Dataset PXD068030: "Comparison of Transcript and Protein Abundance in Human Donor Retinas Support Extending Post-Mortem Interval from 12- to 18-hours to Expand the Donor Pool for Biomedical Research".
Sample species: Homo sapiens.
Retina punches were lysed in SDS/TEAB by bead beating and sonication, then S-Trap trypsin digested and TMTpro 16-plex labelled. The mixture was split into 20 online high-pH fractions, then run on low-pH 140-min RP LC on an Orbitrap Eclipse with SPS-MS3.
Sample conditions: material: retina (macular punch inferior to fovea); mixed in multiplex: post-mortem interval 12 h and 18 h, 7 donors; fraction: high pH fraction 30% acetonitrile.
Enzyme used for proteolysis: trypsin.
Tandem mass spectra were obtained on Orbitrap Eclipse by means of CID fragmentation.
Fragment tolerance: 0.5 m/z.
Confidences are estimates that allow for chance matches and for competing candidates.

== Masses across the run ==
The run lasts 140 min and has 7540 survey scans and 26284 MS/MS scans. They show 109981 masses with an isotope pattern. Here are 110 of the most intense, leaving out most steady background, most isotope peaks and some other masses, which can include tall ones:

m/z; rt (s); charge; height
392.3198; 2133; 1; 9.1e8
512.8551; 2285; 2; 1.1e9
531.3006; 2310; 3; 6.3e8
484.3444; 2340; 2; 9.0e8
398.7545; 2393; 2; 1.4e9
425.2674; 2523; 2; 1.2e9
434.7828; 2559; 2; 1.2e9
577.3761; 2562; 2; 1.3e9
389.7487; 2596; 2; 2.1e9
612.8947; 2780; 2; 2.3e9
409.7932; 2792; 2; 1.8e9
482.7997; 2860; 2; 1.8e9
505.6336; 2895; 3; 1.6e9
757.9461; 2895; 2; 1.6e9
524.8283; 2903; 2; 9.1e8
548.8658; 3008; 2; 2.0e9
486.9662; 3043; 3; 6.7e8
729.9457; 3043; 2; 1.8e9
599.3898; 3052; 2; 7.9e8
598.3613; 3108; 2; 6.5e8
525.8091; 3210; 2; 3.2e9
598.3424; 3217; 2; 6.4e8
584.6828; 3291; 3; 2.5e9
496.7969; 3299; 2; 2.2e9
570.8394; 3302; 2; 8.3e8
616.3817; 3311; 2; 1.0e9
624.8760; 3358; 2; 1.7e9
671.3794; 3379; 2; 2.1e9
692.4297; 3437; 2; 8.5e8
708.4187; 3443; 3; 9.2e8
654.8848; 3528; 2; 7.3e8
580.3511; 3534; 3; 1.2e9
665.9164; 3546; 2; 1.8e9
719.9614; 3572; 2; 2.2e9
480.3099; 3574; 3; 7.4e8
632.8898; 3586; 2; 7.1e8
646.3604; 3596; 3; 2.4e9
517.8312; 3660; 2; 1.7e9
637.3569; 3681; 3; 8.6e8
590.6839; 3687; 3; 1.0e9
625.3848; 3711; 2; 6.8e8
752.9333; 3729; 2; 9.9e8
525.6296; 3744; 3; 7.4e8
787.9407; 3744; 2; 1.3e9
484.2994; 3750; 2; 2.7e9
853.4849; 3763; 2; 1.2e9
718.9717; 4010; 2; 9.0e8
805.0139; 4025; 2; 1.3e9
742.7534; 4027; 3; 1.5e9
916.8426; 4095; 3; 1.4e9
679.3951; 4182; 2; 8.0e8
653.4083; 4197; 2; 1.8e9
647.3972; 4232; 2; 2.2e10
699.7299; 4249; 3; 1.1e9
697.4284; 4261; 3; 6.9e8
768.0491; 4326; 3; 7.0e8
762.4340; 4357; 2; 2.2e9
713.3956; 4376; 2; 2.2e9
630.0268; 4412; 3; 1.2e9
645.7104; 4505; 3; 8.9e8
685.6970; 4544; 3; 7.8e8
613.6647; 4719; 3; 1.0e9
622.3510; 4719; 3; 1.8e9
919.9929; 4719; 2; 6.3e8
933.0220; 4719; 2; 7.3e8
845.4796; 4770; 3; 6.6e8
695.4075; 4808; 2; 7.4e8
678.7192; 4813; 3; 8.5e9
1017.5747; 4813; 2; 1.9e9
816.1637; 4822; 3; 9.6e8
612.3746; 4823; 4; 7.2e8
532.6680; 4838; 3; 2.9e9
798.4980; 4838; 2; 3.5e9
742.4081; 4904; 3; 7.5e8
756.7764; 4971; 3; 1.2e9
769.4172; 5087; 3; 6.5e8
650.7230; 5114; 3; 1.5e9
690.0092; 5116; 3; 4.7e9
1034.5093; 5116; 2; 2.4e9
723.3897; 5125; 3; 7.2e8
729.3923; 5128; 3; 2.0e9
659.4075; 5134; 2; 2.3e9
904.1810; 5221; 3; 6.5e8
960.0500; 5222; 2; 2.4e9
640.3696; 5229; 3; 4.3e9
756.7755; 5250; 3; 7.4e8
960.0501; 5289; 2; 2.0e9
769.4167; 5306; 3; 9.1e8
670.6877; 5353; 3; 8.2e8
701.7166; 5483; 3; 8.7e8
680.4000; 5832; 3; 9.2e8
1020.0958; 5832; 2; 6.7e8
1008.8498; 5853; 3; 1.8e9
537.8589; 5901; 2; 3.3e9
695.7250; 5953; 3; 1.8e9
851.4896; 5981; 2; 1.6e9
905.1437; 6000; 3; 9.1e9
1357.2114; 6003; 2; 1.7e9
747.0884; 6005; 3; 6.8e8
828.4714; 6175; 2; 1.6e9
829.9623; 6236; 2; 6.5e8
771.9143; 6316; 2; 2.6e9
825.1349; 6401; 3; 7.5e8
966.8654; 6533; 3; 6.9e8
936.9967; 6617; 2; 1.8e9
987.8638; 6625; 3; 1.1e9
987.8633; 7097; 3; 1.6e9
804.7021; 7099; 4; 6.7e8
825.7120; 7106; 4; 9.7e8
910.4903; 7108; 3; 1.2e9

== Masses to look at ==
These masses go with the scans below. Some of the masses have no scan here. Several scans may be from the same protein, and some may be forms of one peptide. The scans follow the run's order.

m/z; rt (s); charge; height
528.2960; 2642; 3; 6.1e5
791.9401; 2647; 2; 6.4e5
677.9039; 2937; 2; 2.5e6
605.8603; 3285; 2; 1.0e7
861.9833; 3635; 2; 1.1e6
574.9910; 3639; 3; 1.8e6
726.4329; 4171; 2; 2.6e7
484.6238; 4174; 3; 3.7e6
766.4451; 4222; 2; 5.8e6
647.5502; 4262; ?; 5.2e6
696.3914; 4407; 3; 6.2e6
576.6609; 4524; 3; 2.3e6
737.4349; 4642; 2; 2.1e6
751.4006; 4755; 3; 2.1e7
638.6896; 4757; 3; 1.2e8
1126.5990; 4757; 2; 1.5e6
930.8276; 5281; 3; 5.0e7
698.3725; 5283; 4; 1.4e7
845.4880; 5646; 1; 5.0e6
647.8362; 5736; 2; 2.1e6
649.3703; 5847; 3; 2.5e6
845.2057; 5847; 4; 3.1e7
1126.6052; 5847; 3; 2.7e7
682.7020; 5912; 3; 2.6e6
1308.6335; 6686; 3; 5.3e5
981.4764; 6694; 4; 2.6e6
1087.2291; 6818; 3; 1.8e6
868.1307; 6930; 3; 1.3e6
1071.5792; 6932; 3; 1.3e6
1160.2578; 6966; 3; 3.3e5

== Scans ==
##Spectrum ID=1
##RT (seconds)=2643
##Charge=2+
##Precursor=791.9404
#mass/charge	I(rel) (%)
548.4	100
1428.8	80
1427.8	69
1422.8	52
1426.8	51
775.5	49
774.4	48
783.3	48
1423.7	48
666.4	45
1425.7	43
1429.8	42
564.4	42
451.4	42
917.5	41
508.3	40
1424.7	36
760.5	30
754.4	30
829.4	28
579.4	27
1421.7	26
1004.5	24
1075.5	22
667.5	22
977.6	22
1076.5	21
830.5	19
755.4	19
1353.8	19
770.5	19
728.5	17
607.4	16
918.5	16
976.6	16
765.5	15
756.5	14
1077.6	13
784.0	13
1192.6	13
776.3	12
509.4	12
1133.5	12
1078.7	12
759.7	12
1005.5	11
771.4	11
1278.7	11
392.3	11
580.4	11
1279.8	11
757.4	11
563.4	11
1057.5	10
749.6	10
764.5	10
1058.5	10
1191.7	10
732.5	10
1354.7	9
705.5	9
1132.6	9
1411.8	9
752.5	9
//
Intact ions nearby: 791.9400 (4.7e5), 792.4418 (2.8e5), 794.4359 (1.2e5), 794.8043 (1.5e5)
Fragment matches: b1 (392.3) | y1 (451.4) | y2 (508.3) | y2 13C (509.4) | y3 (579.4) | y3 13C (580.4) | b3 (607.4) | y4 (666.4) | y4 13C (667.5) | b4 (754.4) | prec-H2O 2+ (783.3) | y5 (829.4) | y5 13C (830.5) | b5 (917.5) | b5 13C (918.5) | y6 (976.6) | b6 (1004.5) | b6 13C (1005.5) | b7-H2O (1057.5) | b7 (1075.5) | y7 (1077.6) | b8 (1132.6) | y8 (1191.7)
Best candidate: [TMTpro]-SNTFYSAGK[TMTpro], confident, 99%
Protein: THO complex subunit 1 (THOC1, Q96FV9)

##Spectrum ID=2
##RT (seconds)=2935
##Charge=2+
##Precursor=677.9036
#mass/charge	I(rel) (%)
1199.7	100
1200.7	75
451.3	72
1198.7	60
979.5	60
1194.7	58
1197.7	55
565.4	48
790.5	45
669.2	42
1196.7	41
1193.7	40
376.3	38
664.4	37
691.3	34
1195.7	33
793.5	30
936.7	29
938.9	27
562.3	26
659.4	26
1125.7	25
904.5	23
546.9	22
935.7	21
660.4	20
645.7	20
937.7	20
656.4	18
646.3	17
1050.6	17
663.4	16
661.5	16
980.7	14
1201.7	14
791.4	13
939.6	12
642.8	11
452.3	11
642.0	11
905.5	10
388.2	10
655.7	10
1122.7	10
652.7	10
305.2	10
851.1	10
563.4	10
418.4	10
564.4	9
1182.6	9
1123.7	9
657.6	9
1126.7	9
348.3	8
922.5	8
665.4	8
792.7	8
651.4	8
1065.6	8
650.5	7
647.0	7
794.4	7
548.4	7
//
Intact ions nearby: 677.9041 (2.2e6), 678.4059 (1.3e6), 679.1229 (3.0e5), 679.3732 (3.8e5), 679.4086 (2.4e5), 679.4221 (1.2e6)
Fragment matches: -
Best candidate: no peptide assigned

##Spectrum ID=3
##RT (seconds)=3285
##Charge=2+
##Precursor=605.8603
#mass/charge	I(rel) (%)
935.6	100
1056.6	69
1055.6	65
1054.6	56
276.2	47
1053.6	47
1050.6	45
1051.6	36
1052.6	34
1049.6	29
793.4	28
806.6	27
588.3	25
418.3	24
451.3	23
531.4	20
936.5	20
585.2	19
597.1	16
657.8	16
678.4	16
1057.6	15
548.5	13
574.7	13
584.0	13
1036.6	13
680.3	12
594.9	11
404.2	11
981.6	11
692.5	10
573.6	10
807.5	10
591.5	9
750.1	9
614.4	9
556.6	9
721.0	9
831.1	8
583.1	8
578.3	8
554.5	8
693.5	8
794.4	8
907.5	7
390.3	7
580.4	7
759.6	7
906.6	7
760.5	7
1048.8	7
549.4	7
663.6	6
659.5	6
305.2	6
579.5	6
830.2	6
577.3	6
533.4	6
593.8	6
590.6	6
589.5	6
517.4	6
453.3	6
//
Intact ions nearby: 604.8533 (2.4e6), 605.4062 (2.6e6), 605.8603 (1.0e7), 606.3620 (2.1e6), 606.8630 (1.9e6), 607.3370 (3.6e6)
Fragment matches: y2 (276.2) | a1 (390.3) | b1 (418.3) | b2 (531.4) | y4 (533.4) | prec-H2O 2+ (597.1) | b3 (678.4) | y5 (680.3) | y6 (793.4) | y6 13C (794.4) | b4 (806.6) | b4 13C (807.5) | a5 (907.5) | b5 (935.6) | b5 13C (936.5) | b6 (1036.6)
Best candidate: [TMTpro]-ILFQETR, confident, 99%
Protein: Serine/threonine-protein kinase TAO3 (TAOK3, Q9H2K8)

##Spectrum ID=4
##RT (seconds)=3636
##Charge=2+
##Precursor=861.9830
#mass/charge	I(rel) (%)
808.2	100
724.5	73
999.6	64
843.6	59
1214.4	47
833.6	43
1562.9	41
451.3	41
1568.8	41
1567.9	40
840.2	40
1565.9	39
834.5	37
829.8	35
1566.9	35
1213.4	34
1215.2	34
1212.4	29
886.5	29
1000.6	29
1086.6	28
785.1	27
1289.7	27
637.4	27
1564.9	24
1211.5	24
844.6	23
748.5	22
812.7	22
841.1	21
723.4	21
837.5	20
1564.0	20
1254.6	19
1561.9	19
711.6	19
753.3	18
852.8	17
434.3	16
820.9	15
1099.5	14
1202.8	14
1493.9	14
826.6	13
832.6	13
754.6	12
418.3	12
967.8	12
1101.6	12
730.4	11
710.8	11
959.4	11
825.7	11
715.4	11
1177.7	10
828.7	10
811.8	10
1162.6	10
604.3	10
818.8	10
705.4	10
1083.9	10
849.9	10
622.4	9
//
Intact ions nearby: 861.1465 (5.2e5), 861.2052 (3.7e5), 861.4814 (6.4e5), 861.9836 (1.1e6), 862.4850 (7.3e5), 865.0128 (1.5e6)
Fragment matches: b1 (434.3) | y1 (451.3) | b3-H2O (604.3) | b3 (622.4) | y2 (637.4) | b4-H2O (705.4) | b4 (723.4) | y3 (724.5) | y4 (837.5) | b5 (886.5) | b6 (999.6) | y5 (1000.6) | b7 (1086.6) | y6 (1101.6) | y7 (1202.8) | b8-H2O (1254.6) | y8 (1289.7)
Best candidate: [TMTpro]-ESTTYISWK[TMTpro], confident, 99%
Protein: Intermembrane lipid transfer protein VPS13C (VPS13C, Q709C8)

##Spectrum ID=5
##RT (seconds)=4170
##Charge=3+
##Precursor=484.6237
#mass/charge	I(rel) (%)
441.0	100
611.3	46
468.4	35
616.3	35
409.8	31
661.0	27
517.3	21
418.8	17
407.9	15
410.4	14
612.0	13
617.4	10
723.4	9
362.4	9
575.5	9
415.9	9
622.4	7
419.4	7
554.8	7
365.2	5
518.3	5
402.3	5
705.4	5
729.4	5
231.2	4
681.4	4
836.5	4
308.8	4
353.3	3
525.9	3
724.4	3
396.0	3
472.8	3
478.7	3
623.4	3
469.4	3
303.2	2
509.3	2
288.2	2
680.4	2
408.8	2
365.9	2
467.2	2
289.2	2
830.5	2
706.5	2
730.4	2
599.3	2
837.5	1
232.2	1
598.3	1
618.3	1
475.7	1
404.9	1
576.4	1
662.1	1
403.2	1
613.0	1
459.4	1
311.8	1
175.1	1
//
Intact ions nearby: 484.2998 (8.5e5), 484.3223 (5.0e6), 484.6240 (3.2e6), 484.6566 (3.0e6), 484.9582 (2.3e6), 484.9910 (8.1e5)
Fragment matches: y2 (303.2) | y5 2+ (308.8) | b1 or b4 2+ (362.4) | y6 2+ (365.2) | y3 (402.3) | y3 13C (403.2) | b5-H2O 2+ (409.8) | y7 2+ (415.9) | b5 2+ (418.8) | b6 2+ (468.4) | b2 (509.3) | y4 (517.3) | y4 13C (518.3) | b7 2+ (525.9) | b8 2+ (575.5) | y5 (616.3) | y5 13C (617.4) | b3 (622.4) | b3 13C (623.4) | b4-H2O (705.4) | b4-H2O 13C (706.5) | b4 (723.4) | b4 13C (724.4) | y6 (729.4) | y6 13C (730.4) | y7 (830.5) | b5 (836.5) | b5 13C (837.5)
Best candidate: [TMTpro]-GFITIVDVQR, confident, 99%
Protein: Glycerol-3-phosphate dehydrogenase, mitochondrial (GPD2, P43304)

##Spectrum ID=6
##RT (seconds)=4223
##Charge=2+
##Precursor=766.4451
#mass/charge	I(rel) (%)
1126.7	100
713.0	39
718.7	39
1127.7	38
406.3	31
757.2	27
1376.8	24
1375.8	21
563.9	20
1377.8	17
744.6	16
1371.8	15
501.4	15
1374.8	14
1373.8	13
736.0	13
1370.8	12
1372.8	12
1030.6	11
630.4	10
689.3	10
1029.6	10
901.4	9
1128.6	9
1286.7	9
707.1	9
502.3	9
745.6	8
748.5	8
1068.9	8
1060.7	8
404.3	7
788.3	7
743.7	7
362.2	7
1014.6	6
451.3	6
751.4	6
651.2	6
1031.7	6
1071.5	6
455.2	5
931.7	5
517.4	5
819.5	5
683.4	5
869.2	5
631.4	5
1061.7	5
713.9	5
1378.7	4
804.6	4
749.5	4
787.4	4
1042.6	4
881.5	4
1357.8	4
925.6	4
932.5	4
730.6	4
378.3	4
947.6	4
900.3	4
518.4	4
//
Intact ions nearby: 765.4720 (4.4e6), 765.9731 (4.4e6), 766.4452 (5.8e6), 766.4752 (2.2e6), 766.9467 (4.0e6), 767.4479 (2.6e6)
Fragment matches: a1 (378.3) | b1 (406.3) | y4-NH3 (455.2) | y10 2+ (563.9) | y7 (819.5) | b6 (947.6) | y9 (1029.6) | b7-H2O (1042.6) | b7 (1060.7) | b7 13C (1061.7) | y10 (1126.7) | y10 13C (1127.7) | b9 (1286.7) | b10 (1357.8)
Best candidate: [TMTpro]-TPPLFSLPEAR, confident, 99%
Protein: THO complex subunit 1 (THOC1, Q96FV9)

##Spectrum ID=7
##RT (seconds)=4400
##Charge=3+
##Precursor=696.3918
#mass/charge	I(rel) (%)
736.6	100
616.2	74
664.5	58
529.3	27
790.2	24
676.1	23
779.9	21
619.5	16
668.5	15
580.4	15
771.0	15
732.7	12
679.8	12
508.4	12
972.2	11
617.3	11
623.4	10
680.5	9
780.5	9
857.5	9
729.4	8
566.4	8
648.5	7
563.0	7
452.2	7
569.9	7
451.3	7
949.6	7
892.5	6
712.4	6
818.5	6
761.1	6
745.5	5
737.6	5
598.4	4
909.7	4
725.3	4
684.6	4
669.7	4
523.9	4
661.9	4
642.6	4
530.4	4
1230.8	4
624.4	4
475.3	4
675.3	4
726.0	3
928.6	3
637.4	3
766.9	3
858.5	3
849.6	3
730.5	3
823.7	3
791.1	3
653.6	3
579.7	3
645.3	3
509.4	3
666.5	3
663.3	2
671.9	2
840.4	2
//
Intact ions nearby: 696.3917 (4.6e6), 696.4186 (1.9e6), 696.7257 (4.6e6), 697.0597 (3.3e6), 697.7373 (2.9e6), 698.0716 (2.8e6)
Fragment matches: y4 (529.3) | y4 13C (530.4) | y10 2+ (569.9) | b8 2+ (580.4) | b9 2+ (616.2) | y12 2+ (671.9) | b10 2+ (679.8) | y6 (729.4) | y6 13C (730.5) | b11 2+ (736.6) | b4 (745.5) | b12-H2O 2+ (771.0) | b12 2+ (779.9) | y7-NH3 (840.4) | y7 (857.5) | y7 13C (858.5) | y8 (928.6) | b6 (949.6) | b9 (1230.8)
Best candidate: [TMTpro]-IQAQFGPLAQLSPQER, confident, 99%
Protein: Signal transducer and activator of transcription 5B (STAT5B, P51692)

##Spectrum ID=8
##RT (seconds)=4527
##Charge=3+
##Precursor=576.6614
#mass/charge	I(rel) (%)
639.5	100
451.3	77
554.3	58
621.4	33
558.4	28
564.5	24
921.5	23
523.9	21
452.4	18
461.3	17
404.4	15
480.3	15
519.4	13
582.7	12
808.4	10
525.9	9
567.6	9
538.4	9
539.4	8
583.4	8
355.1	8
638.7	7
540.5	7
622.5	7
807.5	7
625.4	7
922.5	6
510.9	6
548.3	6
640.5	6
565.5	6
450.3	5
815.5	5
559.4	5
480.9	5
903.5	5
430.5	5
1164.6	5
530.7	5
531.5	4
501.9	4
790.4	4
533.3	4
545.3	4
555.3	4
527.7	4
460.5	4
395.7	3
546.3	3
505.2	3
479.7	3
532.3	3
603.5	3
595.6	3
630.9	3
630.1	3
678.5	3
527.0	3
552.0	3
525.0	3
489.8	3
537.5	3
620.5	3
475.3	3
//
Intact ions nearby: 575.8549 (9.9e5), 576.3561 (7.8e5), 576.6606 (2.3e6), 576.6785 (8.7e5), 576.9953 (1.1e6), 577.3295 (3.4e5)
Fragment matches: y4 2+ (404.4) | y1 (451.3) | y1 13C (452.4) | b5 2+ or y5 2+ (461.3) | b6 2+ (554.3) | y2 (564.5) | y2 13C (565.5) | y7 2+ or b7 2+ (582.7) | y3-H2O (603.5) | y3 (621.4) | y3 13C (622.5) | b8 2+ (639.5) | y4 (807.5) | b4 (808.4) | b5 (921.5) | b5 13C (922.5) | b7 (1164.6)
Best candidate: [TMTpro]-EMENLWGIK[TMTpro], confident, 99%
Protein: Intermembrane lipid transfer protein VPS13C (VPS13C, Q709C8)

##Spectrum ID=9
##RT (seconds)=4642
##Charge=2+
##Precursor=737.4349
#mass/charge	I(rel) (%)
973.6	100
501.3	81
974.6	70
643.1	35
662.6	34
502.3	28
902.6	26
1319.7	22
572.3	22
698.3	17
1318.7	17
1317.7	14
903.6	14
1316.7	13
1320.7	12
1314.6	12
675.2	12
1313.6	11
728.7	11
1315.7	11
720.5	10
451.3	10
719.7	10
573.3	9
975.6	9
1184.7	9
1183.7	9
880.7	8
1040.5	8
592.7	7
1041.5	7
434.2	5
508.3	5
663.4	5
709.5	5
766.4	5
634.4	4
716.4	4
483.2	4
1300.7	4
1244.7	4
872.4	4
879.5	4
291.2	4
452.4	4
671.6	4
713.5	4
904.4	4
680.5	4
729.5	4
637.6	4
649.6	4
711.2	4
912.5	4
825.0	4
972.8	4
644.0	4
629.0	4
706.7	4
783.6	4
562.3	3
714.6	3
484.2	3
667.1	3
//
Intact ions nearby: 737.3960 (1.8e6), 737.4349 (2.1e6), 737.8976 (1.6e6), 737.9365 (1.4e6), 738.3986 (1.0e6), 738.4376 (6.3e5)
Fragment matches: y3 (291.2) | y5-H2O (483.2) | y5 (501.3) | y5 13C (502.3) | y6 (572.3) | y6 13C (573.3) | prec-H2O 2+ (728.7) | y9 (872.4) | b6 (902.6) | b6 13C (903.6) | b7 (973.6) | b7 13C (974.6) | b9 (1183.7)
Best candidate: [TMTpro]-LALSNVAPLTGN, likely, 75%
Protein: Laminin subunit alpha-5 (LAMA5, O15230), if the peptide is right

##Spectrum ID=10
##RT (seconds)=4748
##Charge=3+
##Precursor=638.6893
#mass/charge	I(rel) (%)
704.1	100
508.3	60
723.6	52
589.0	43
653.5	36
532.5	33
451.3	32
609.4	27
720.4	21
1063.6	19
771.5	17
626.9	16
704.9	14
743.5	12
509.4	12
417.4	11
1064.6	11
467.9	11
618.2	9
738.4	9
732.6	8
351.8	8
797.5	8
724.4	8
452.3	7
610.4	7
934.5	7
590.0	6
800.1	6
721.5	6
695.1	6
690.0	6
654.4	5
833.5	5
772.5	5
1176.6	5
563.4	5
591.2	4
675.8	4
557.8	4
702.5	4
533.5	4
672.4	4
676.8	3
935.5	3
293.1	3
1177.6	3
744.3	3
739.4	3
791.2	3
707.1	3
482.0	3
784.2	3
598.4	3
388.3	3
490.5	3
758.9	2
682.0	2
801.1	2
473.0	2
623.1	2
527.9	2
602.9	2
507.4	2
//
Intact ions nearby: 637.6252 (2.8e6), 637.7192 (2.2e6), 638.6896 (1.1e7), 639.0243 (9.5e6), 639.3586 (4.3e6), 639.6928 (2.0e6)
Fragment matches: y5-H2O 2+ (417.4) | y1 (451.3) | y1 13C (452.3) | b5 2+ (467.9) | b2-H2O (507.4) | y2 (508.3) | y2 13C (509.4) | b6 2+ (532.5) | b7 2+ (589.0) | y3 (609.4) | y3 13C (610.4) | b8 2+ (653.5) | b3 (672.4) | b9 2+ (704.1) | y4-H2O (720.4) | b10-H2O 2+ or y10 2+ (723.6) | b10 2+ (732.6) | y4 (738.4) | y4 13C (739.4) | a4 (743.5) | b4 (771.5) | b4 13C (772.5) | y5-H2O (833.5) | b5 (934.5) | b5 13C (935.5) | b6 (1063.6) | b6 13C (1064.6) | b7 (1176.6) | b7 13C (1177.6)
Best candidate: [TMTpro]-YGFVYELETGK[TMTpro], confident, 99%
Protein: Phosducin (PDC, P20941)

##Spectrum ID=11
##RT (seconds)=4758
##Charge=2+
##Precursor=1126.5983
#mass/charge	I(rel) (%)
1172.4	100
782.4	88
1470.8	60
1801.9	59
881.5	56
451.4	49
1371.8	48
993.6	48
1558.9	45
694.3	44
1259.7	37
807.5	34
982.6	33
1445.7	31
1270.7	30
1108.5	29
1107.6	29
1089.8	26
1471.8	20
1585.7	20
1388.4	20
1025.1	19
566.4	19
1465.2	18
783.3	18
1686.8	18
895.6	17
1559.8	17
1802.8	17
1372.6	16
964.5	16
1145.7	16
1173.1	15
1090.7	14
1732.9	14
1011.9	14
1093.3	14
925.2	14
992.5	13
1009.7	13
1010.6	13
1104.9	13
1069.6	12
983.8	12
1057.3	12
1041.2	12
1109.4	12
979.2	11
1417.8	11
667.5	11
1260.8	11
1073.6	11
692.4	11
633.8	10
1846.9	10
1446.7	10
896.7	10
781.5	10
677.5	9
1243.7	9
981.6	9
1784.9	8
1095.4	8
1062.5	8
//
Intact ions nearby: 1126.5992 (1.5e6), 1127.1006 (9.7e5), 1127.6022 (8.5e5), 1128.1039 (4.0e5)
Fragment matches: y1 (451.4) | y2 (566.4) | b3 (667.5) | y3-NH3 or y8-H2O 2+ (677.5) | y3 (694.3) | b4 (782.4) | b4 13C (783.3) | y4 (807.5) | b5 (881.5) | b6-H2O (964.5) | b6 (982.6) | y5 (993.6) | y6 (1107.6) | b7 (1145.7) | b8 (1259.7) | b8 13C (1260.8) | y7 (1270.7) | y8 (1371.8) | y8 13C (1372.6) | a9 (1417.8) | b9 (1445.7) | b9 13C (1446.7) | y9 (1470.8) | y9 13C (1471.8) | b10 (1558.9) | b10 13C (1559.8) | b11 (1686.8) | y11 (1732.9) | b12-NH3 (1784.9) | b12 (1801.9) | b12 13C (1802.8) | y12 (1846.9)
Best candidate: [TMTpro]-TNFDVTYNWIQDK[TMTpro], confident, 99%
Protein: Endoplasmic reticulum resident protein 44 (ERP44, Q9BS26)

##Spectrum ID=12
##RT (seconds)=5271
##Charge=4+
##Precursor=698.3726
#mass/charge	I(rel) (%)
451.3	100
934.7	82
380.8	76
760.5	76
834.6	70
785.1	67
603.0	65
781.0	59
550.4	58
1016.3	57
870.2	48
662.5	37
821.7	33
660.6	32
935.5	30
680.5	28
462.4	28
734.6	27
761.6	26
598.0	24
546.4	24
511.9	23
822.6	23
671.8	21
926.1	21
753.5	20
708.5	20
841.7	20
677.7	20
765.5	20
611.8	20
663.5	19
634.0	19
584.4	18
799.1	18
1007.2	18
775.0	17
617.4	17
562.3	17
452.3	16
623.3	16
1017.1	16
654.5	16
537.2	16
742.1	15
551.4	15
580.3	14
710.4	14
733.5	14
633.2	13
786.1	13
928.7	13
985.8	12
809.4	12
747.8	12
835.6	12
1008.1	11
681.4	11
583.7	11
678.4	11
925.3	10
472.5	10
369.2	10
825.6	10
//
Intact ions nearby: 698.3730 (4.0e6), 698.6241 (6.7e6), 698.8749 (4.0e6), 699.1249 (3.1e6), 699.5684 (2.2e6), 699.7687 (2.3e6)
Fragment matches: y4 2+ (380.8) | y1 (451.3) | y1 13C (452.3) | y5 2+ (462.4) | y2 (550.4) | y2 13C (551.4) | b10 2+ (662.5) | y10 2+ (734.6) | y4 (760.5) | y4 13C (761.6) | y11 2+ (785.1) | b12 2+ (799.1) | b13 2+ (834.6) | y12 2+ (841.7) | b14 2+ (870.2) | y14 2+ (928.7) | b15 2+ (934.7) | y15 2+ (985.8) | b16 2+ (1016.3)
Best candidate: [TMTpro]-GC[Carbamidomethyl]DALNSSLTC[Carbamidomethyl]LAAEYPIVK[TMTpro], confident, 99%
Protein: Phosducin (PDC, P20941)

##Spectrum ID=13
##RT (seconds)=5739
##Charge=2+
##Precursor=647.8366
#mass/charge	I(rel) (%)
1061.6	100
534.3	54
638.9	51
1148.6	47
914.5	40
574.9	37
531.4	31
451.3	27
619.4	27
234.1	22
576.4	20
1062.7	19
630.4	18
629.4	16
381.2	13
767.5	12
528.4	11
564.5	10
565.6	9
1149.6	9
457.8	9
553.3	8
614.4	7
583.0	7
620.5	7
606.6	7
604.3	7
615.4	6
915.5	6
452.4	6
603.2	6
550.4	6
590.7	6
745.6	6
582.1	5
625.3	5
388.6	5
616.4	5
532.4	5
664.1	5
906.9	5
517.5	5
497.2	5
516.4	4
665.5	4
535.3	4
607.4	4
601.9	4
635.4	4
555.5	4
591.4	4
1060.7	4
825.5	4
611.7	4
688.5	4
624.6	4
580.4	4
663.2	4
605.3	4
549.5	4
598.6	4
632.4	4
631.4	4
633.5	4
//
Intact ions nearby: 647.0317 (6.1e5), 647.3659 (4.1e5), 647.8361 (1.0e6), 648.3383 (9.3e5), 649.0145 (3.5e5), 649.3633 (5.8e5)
Fragment matches: y2 (234.1) | y3 (381.2) | y4 (528.4) | b2 (553.3) | y5-H2O (625.3) | prec-H2O 2+ (638.9) | b4 (767.5) | b5 (914.5) | b5 13C (915.5) | b6 (1061.6) | b6 13C (1062.7) | b7 (1148.6) | b7 13C (1149.6)
Best candidate: [TMTpro]-TFVDFFSQ, confident, 98%
Protein: Very-long-chain 3-oxoacyl-CoA reductase (HSD17B12, Q53GQ0)

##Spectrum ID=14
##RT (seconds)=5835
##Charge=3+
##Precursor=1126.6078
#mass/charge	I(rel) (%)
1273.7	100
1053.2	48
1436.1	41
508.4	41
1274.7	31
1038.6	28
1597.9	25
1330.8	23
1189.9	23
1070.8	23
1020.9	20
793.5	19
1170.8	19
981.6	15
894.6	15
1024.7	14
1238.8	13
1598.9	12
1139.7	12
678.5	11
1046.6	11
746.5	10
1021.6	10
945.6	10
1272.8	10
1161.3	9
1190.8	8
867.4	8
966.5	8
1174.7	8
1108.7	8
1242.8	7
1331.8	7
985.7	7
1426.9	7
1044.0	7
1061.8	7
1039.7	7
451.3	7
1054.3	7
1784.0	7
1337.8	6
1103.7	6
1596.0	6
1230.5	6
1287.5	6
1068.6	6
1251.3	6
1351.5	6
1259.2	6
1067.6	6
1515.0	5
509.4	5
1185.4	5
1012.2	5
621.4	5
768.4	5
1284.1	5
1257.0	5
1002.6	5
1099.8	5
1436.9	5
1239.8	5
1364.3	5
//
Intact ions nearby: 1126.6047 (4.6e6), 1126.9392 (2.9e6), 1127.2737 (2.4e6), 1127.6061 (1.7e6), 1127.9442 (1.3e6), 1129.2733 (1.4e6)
Fragment matches: y1 (451.3) | y2 (508.4) | y2 13C (509.4) | y3 (621.4) | y4 (678.5) | b4 (746.5) | y5 (793.5) | y6 (894.6) | y7 (981.6) | b17 2+ (985.7) | b18-H2O 2+ (1012.2) | b18 2+ (1020.9) | y18 2+ (1024.7) | y8 (1038.6) | y8 13C (1039.7) | b7 (1046.6) | y19 2+ (1053.2) | b19 2+ (1070.8) | y9 (1139.7) | b21 2+ (1170.8) | b9 (1174.7) | y10 (1238.8) | y10 13C (1239.8) | b23 2+ (1242.8) | b10 (1273.7) | b10 13C (1274.7) | b11 (1330.8) | b11 13C (1331.8) | y11 (1337.8) | b27-H2O 2+ (1426.9) | b27 2+ (1436.1) | b14 (1597.9) | b14 13C (1598.9) | b16 (1784.0)
Best candidate: [TMTpro]-VWGVGNEAGVGPGLGEWAVVTGSTDGIGK[TMTpro], confident, 99%
Protein: Very-long-chain 3-oxoacyl-CoA reductase (HSD17B12, Q53GQ0)

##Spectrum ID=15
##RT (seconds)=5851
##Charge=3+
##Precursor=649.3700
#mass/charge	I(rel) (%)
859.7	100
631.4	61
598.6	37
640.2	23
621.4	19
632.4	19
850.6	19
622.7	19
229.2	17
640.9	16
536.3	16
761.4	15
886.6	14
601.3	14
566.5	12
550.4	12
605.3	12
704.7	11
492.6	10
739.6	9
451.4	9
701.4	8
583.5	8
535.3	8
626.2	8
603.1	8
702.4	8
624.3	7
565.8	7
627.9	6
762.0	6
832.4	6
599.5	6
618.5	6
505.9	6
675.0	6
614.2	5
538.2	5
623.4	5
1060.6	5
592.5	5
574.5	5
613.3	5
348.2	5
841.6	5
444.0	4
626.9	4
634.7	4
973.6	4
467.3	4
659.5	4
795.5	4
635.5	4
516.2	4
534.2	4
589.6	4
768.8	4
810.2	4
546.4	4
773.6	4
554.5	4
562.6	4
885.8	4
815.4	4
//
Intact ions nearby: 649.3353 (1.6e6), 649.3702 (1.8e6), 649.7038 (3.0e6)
Fragment matches: y2 (229.2) | b3 (546.4) | b9-H2O 2+ (550.4) | b10 2+ (603.1) | b11-H2O 2+ (622.7) | b11 2+ (631.4) | b4 (659.5) | b13 2+ (761.4) | b5 (773.6) | b14 2+ (810.2) | b15-H2O 2+ (850.6) | b15 2+ (859.7) | b6 or y9 (886.6)
Best candidate: [TMTpro]-GAILNISSGSGM[Oxidation]LPVPL, probable, 90%
Protein: Very-long-chain 3-oxoacyl-CoA reductase (HSD17B12, Q53GQ0)

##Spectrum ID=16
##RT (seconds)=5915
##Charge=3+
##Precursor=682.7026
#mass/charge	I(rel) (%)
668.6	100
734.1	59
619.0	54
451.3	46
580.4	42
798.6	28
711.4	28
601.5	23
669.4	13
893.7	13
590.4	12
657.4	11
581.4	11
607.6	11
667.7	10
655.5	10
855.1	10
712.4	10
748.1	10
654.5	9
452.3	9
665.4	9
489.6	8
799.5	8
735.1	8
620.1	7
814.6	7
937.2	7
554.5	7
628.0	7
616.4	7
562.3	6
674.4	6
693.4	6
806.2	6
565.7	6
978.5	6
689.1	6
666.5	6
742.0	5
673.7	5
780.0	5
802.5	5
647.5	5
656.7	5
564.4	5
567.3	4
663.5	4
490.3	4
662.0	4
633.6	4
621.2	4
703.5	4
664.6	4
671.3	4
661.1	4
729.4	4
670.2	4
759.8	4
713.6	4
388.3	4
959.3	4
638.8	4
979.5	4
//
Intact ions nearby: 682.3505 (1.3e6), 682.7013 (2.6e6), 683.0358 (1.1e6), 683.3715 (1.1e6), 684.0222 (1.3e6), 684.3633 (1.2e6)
Fragment matches: y1 (451.3) | y1 13C (452.3) | y2-H2O (562.3) | y2 (580.4) | y2 13C (581.4) | b7 2+ (619.0) | a3 (665.4) | b8 2+ (668.6) | y3 (711.4) | y3 13C (712.4) | b9 2+ (734.1) | b10 2+ (798.6) | b5 (978.5) | b5 13C (979.5)
Best candidate: [TMTpro]-LQM[Oxidation]WVEEVMEK[TMTpro], confident, 99%
Protein: Prenylcysteine oxidase 1-like (PCYOX1L, Q8NBM8)

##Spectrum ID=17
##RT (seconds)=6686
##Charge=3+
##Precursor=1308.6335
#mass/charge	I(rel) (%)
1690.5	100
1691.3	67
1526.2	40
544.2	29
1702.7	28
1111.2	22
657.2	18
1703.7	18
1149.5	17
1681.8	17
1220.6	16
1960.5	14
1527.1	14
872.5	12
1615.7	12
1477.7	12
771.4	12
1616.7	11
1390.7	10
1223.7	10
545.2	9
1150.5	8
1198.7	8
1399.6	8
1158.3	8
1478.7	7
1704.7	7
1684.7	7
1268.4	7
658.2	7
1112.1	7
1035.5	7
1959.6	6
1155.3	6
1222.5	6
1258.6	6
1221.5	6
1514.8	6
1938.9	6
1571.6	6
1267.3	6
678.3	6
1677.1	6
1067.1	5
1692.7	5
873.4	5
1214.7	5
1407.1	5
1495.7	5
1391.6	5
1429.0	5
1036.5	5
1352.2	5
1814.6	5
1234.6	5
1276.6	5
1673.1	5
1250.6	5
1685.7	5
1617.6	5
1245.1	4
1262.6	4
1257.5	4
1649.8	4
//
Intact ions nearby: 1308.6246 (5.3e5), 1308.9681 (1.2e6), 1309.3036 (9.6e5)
Fragment matches: y5 (544.2) | y5 13C (545.2) | y6 (657.2) | y6 13C (658.2) | y7 (771.4) | y8 (872.5) | y8 13C (873.4) | y9 (1035.5) | y9 13C (1036.5) | b16 2+ (1067.1) | y21 2+ (1111.2) | y10 (1149.5) | y10 13C (1150.5) | b19-H2O 2+ (1214.7) | y11 (1220.6) | y11 13C (1221.5) | b19 2+ (1223.7) | b8-H2O (1250.6) | y24 2+ (1262.6) | b20 2+ (1267.3) | b22 2+ (1352.2) | y13 (1390.7) | y13 13C (1391.6) | b9 (1399.6) | y14 (1477.7) | y14 13C (1478.7) | b10 (1514.8) | b25 2+ (1526.2) | b11 (1615.7) | b11 13C (1616.7) | b12-H2O (1684.7) | b28 2+ (1690.5) | b12 (1702.7) | b12 13C (1703.7)
Best candidate: [TMTpro]-NMALFEEEMDTSPM[Oxidation]VSSLLSGLANYTNLPQGSR with an M+1 precursor, probable, 90%
Protein: Solute carrier family 12 member 5 (SLC12A5, Q9H2X9)

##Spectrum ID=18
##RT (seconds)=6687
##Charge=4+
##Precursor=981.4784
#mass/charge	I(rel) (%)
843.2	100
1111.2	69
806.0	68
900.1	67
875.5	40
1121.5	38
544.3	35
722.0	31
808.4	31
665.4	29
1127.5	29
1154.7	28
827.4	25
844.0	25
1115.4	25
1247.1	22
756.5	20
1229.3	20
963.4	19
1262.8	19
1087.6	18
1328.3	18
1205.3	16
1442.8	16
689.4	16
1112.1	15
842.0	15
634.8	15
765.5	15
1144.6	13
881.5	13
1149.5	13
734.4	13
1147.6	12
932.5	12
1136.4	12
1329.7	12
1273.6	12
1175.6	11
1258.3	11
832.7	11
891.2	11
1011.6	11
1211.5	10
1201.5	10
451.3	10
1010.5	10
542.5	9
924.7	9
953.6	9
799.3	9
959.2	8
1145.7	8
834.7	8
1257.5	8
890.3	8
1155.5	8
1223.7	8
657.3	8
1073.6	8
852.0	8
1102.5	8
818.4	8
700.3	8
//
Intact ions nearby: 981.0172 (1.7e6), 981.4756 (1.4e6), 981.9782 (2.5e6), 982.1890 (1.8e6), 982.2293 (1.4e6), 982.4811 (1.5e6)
Fragment matches: y5 (544.3) | y6 (657.3) | b9 2+ (700.3) | b4 (734.4) | b11 2+ (808.4) | b12 2+ (852.0) | b5 (881.5) | b6 (1010.5) | y21 2+ (1111.2) | b7-H2O (1121.5) | y10 (1149.5) | y22 2+ (1154.7) | y23 2+ (1205.3) | b19 2+ (1223.7) | b20-H2O 2+ (1258.3) | y24 2+ (1262.8) | y25 2+ (1328.3)
Best candidate: [TMTpro]-NMALFEEEMDTSPM[Oxidation]VSSLLSGLANYTNLPQGSR, probable, 90%
Protein: Solute carrier family 12 member 5 (SLC12A5, Q9H2X9)

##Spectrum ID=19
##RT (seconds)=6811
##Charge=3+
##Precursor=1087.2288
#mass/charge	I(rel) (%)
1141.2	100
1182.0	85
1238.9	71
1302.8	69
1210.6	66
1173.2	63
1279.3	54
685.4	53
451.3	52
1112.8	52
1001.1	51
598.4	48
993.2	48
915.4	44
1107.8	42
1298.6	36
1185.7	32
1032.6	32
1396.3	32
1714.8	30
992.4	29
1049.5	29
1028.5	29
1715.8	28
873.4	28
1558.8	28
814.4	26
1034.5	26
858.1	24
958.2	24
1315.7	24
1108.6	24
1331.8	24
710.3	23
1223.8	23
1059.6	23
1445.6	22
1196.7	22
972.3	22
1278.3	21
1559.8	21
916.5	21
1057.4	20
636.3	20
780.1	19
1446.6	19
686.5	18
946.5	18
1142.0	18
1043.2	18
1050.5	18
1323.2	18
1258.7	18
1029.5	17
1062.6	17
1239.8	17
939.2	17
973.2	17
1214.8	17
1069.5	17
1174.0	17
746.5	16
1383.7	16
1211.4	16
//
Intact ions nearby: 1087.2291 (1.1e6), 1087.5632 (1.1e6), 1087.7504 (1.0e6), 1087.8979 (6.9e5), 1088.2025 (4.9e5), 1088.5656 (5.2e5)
Fragment matches: y1 (451.3) | y2 (598.4) | y3 (685.4) | y3 13C (686.5) | b10 2+ (780.1) | y4 (814.4) | b12 2+ (858.1) | y5 (915.4) | y5 13C (916.5) | y6 (1028.5) | y6 13C (1029.5) | b16-H2O 2+ (1043.2) | b17-H2O 2+ (1107.8) | b18 2+ (1173.2) | y18 2+ (1182.0) | b19-H2O 2+ (1214.8) | b19 2+ (1223.8) | y8 (1258.7) | b20-H2O 2+ (1279.3) | b8 (1298.6) | b21 2+ (1331.8) | b22-H2O 2+ (1396.3) | b9 (1445.6) | b9 13C (1446.6) | b10 (1558.8) | b10 13C (1559.8) | b12 (1714.8) | b12 13C (1715.8)
Best candidate: [TMTpro]-SINDYNTWFLGVDTATEITESFK[TMTpro], confident, 99%
Protein: Intermembrane lipid transfer protein VPS13C (VPS13C, Q709C8)

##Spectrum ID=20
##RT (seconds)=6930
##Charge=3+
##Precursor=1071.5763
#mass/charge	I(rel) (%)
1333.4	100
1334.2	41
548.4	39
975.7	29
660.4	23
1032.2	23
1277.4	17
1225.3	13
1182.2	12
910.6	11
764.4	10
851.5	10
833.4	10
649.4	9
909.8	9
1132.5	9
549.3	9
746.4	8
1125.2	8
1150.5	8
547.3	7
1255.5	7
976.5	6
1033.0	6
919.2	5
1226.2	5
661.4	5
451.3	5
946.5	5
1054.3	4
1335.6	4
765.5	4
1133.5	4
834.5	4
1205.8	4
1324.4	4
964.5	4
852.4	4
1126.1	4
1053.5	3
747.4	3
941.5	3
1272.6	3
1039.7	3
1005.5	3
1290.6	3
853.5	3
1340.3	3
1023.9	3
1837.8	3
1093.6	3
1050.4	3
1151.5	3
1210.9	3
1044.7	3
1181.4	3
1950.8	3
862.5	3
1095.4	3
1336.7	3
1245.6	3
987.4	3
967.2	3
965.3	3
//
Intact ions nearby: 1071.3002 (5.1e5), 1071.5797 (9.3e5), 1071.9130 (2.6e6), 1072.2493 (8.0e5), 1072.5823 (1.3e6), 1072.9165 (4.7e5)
Fragment matches: y1 (451.3) | b2 (547.3) | y2 (548.4) | y2 13C (549.3) | y3 (649.4) | b3 (660.4) | b3 13C (661.4) | y4-H2O (746.4) | y4 (764.4) | y4 13C (765.5) | y5-H2O (833.4) | y5 (851.5) | y5 13C (852.4) | b12 2+ (862.5) | b13-H2O 2+ (909.8) | b13 2+ (919.2) | y6-H2O (946.5) | y6 (964.5) | y6 13C (965.3) | b14 2+ (975.7) | b6 (1005.5) | b15 2+ (1032.2) | y7 (1093.6) | b17 2+ (1125.2) | y8-H2O (1132.5) | y8-H2O 13C (1133.5) | y8 (1150.5) | y8 13C (1151.5) | b19 2+ (1225.3) | y9-H2O (1245.6) | y20 2+ (1277.4) | b21 2+ (1333.4) | b9 (1335.6) | b9 13C (1336.7)
Best candidate: [TMTpro]-EILPFTSENWDSLLLGELSDTPK[TMTpro], confident, 99%
Protein: PHD finger protein 1 (PHF1, O43189)

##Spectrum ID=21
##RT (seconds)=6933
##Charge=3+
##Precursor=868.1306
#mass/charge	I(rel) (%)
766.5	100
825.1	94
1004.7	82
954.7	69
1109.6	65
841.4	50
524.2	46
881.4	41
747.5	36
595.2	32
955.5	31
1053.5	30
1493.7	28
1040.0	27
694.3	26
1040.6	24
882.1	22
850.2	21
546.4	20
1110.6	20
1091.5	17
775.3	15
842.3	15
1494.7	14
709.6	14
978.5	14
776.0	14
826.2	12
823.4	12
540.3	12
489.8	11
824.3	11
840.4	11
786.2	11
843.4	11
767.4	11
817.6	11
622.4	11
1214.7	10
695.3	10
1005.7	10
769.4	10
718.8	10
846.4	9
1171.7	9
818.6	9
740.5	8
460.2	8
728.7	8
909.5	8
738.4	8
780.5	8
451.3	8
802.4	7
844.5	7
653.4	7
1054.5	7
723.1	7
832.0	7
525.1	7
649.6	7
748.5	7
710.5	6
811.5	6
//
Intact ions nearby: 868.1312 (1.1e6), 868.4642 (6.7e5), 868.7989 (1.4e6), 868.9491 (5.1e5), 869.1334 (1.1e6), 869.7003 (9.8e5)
Fragment matches: y4 (524.2) | y4 13C (525.1) | y5 (595.2) | b3 (622.4) | y6 (694.3) | y6 13C (695.3) | b11 2+ (718.8) | y13-H2O 2+ (738.4) | y13 2+ (747.5) | b12-H2O 2+ (766.5) | b12 2+ (775.3) | b5 (780.5) | y7-H2O (823.4) | b13 2+ (825.1) | y7 (841.4) | y7 13C (842.3) | b14 2+ (881.4) | b6 (909.5) | b15 2+ or y8 (954.7) | b7-H2O (978.5) | b16 2+ (1004.7) | y19 2+ (1040.6) | y9 (1053.5) | y9 13C (1054.5) | b8-H2O (1091.5) | b8 (1109.6) | b8 13C (1110.6) | b20 2+ (1214.7) | y13 (1493.7) | y13 13C (1494.7)
Best candidate: [TMTpro]-FAVSAESLPETLVIFVADM[Oxidation]SR, confident, 99%
Protein: Cytoplasmic dynein 1 light intermediate chain 2 (DYNC1LI2, O43237)

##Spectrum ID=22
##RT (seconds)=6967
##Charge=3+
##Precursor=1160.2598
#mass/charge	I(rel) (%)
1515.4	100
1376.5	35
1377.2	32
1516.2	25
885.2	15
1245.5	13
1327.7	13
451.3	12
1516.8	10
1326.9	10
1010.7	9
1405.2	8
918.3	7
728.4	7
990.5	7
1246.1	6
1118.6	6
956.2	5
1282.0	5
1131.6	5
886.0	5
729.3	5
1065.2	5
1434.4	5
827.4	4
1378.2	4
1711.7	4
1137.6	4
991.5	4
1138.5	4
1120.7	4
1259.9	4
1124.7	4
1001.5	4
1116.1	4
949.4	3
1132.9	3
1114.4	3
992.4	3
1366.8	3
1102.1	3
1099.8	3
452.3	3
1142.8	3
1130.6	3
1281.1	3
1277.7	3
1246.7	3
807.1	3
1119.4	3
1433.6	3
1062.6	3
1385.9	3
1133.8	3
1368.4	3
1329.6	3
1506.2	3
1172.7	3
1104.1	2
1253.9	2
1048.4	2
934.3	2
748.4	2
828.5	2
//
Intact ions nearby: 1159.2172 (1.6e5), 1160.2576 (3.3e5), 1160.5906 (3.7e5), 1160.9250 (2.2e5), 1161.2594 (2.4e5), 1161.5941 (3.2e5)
Fragment matches: y4 (451.3) | y4 13C (452.3) | y7 (728.4) | b5 (748.4) | b15 2+ (885.2) | y19 2+ (1104.1) | y10 (1137.6) | b21 2+ (1245.5) | y22 2+ (1253.9) | b22 2+ (1326.9) | b23 2+ (1376.5) | b12 (1385.9)
Best candidate: [TMTpro]-GDTVAPGAEGLLNLRPDDFVFYVGGYPSTF, confident, 99%
Protein: Laminin subunit alpha-5 (LAMA5, O15230)

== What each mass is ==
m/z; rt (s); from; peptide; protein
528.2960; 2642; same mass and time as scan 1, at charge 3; [TMTpro]-SNTFYSAGK[TMTpro]; THOC1
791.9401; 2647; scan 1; [TMTpro]-SNTFYSAGK[TMTpro]; THOC1
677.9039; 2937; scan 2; unassigned; -
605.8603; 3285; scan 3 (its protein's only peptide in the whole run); [TMTpro]-ILFQETR; TAOK3 (rests on one peptide)
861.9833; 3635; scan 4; [TMTpro]-ESTTYISWK[TMTpro]; VPS13C
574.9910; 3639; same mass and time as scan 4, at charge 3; [TMTpro]-ESTTYISWK[TMTpro]; VPS13C
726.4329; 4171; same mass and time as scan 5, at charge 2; [TMTpro]-GFITIVDVQR; GPD2
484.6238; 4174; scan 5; [TMTpro]-GFITIVDVQR; GPD2
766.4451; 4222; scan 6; [TMTpro]-TPPLFSLPEAR; THOC1
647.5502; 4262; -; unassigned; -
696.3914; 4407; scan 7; [TMTpro]-IQAQFGPLAQLSPQER; STAT5B
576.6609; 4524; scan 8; [TMTpro]-EMENLWGIK[TMTpro]; VPS13C
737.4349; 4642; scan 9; [TMTpro]-LALSNVAPLTGN (uncertain); LAMA5, if the peptide is right
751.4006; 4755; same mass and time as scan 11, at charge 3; [TMTpro]-TNFDVTYNWIQDK[TMTpro]; ERP44
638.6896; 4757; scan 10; [TMTpro]-YGFVYELETGK[TMTpro]; PDC
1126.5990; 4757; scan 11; [TMTpro]-TNFDVTYNWIQDK[TMTpro]; ERP44
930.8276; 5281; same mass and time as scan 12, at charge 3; [TMTpro]-GC[Carbamidomethyl]DALNSSLTC[Carbamidomethyl]LAAEYPIVK[TMTpro]; PDC
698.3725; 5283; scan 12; [TMTpro]-GC[Carbamidomethyl]DALNSSLTC[Carbamidomethyl]LAAEYPIVK[TMTpro]; PDC
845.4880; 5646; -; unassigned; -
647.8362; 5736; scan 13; [TMTpro]-TFVDFFSQ; HSD17B12
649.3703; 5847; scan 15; [TMTpro]-GAILNISSGSGM[Oxidation]LPVPL; HSD17B12
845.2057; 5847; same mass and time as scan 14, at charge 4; [TMTpro]-VWGVGNEAGVGPGLGEWAVVTGSTDGIGK[TMTpro]; HSD17B12
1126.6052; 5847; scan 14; [TMTpro]-VWGVGNEAGVGPGLGEWAVVTGSTDGIGK[TMTpro]; HSD17B12
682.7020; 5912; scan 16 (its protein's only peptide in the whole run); [TMTpro]-LQM[Oxidation]WVEEVMEK[TMTpro]; PCYOX1L (rests on one peptide)
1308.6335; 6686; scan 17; [TMTpro]-NMALFEEEMDTSPM[Oxidation]VSSLLSGLANYTNLPQGSR with an M+1 precursor; SLC12A5
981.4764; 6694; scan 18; [TMTpro]-NMALFEEEMDTSPM[Oxidation]VSSLLSGLANYTNLPQGSR; SLC12A5
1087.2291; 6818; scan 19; [TMTpro]-SINDYNTWFLGVDTATEITESFK[TMTpro]; VPS13C
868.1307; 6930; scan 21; [TMTpro]-FAVSAESLPETLVIFVADM[Oxidation]SR; DYNC1LI2
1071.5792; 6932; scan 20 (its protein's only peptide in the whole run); [TMTpro]-EILPFTSENWDSLLLGELSDTPK[TMTpro]; PHF1 (rests on one peptide)
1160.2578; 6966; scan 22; [TMTpro]-GDTVAPGAEGLLNLRPDDFVFYVGGYPSTF; LAMA5

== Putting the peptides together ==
- Scans 1 and 6: 2 peptides of THO complex subunit 1 (THOC1, Q96FV9). These scans cover residues 4-14 and 125-133 of its 657 residues.
- Scans 4, 8 and 19: 3 peptides of Intermembrane lipid transfer protein VPS13C (VPS13C, Q709C8). These scans cover residues 2234-2265 and 2604-2612 of its 3753 residues.
- Scans 10 and 12: 2 peptides of Phosducin (PDC, P20941). These scans cover residues 111-121 and 147-166 of its 246 residues.
- Scans 13, 14 and 15: 3 peptides of Very-long-chain 3-oxoacyl-CoA reductase (HSD17B12, Q53GQ0). These scans cover residues 36-64, 182-198 and 207-214 of its 312 residues.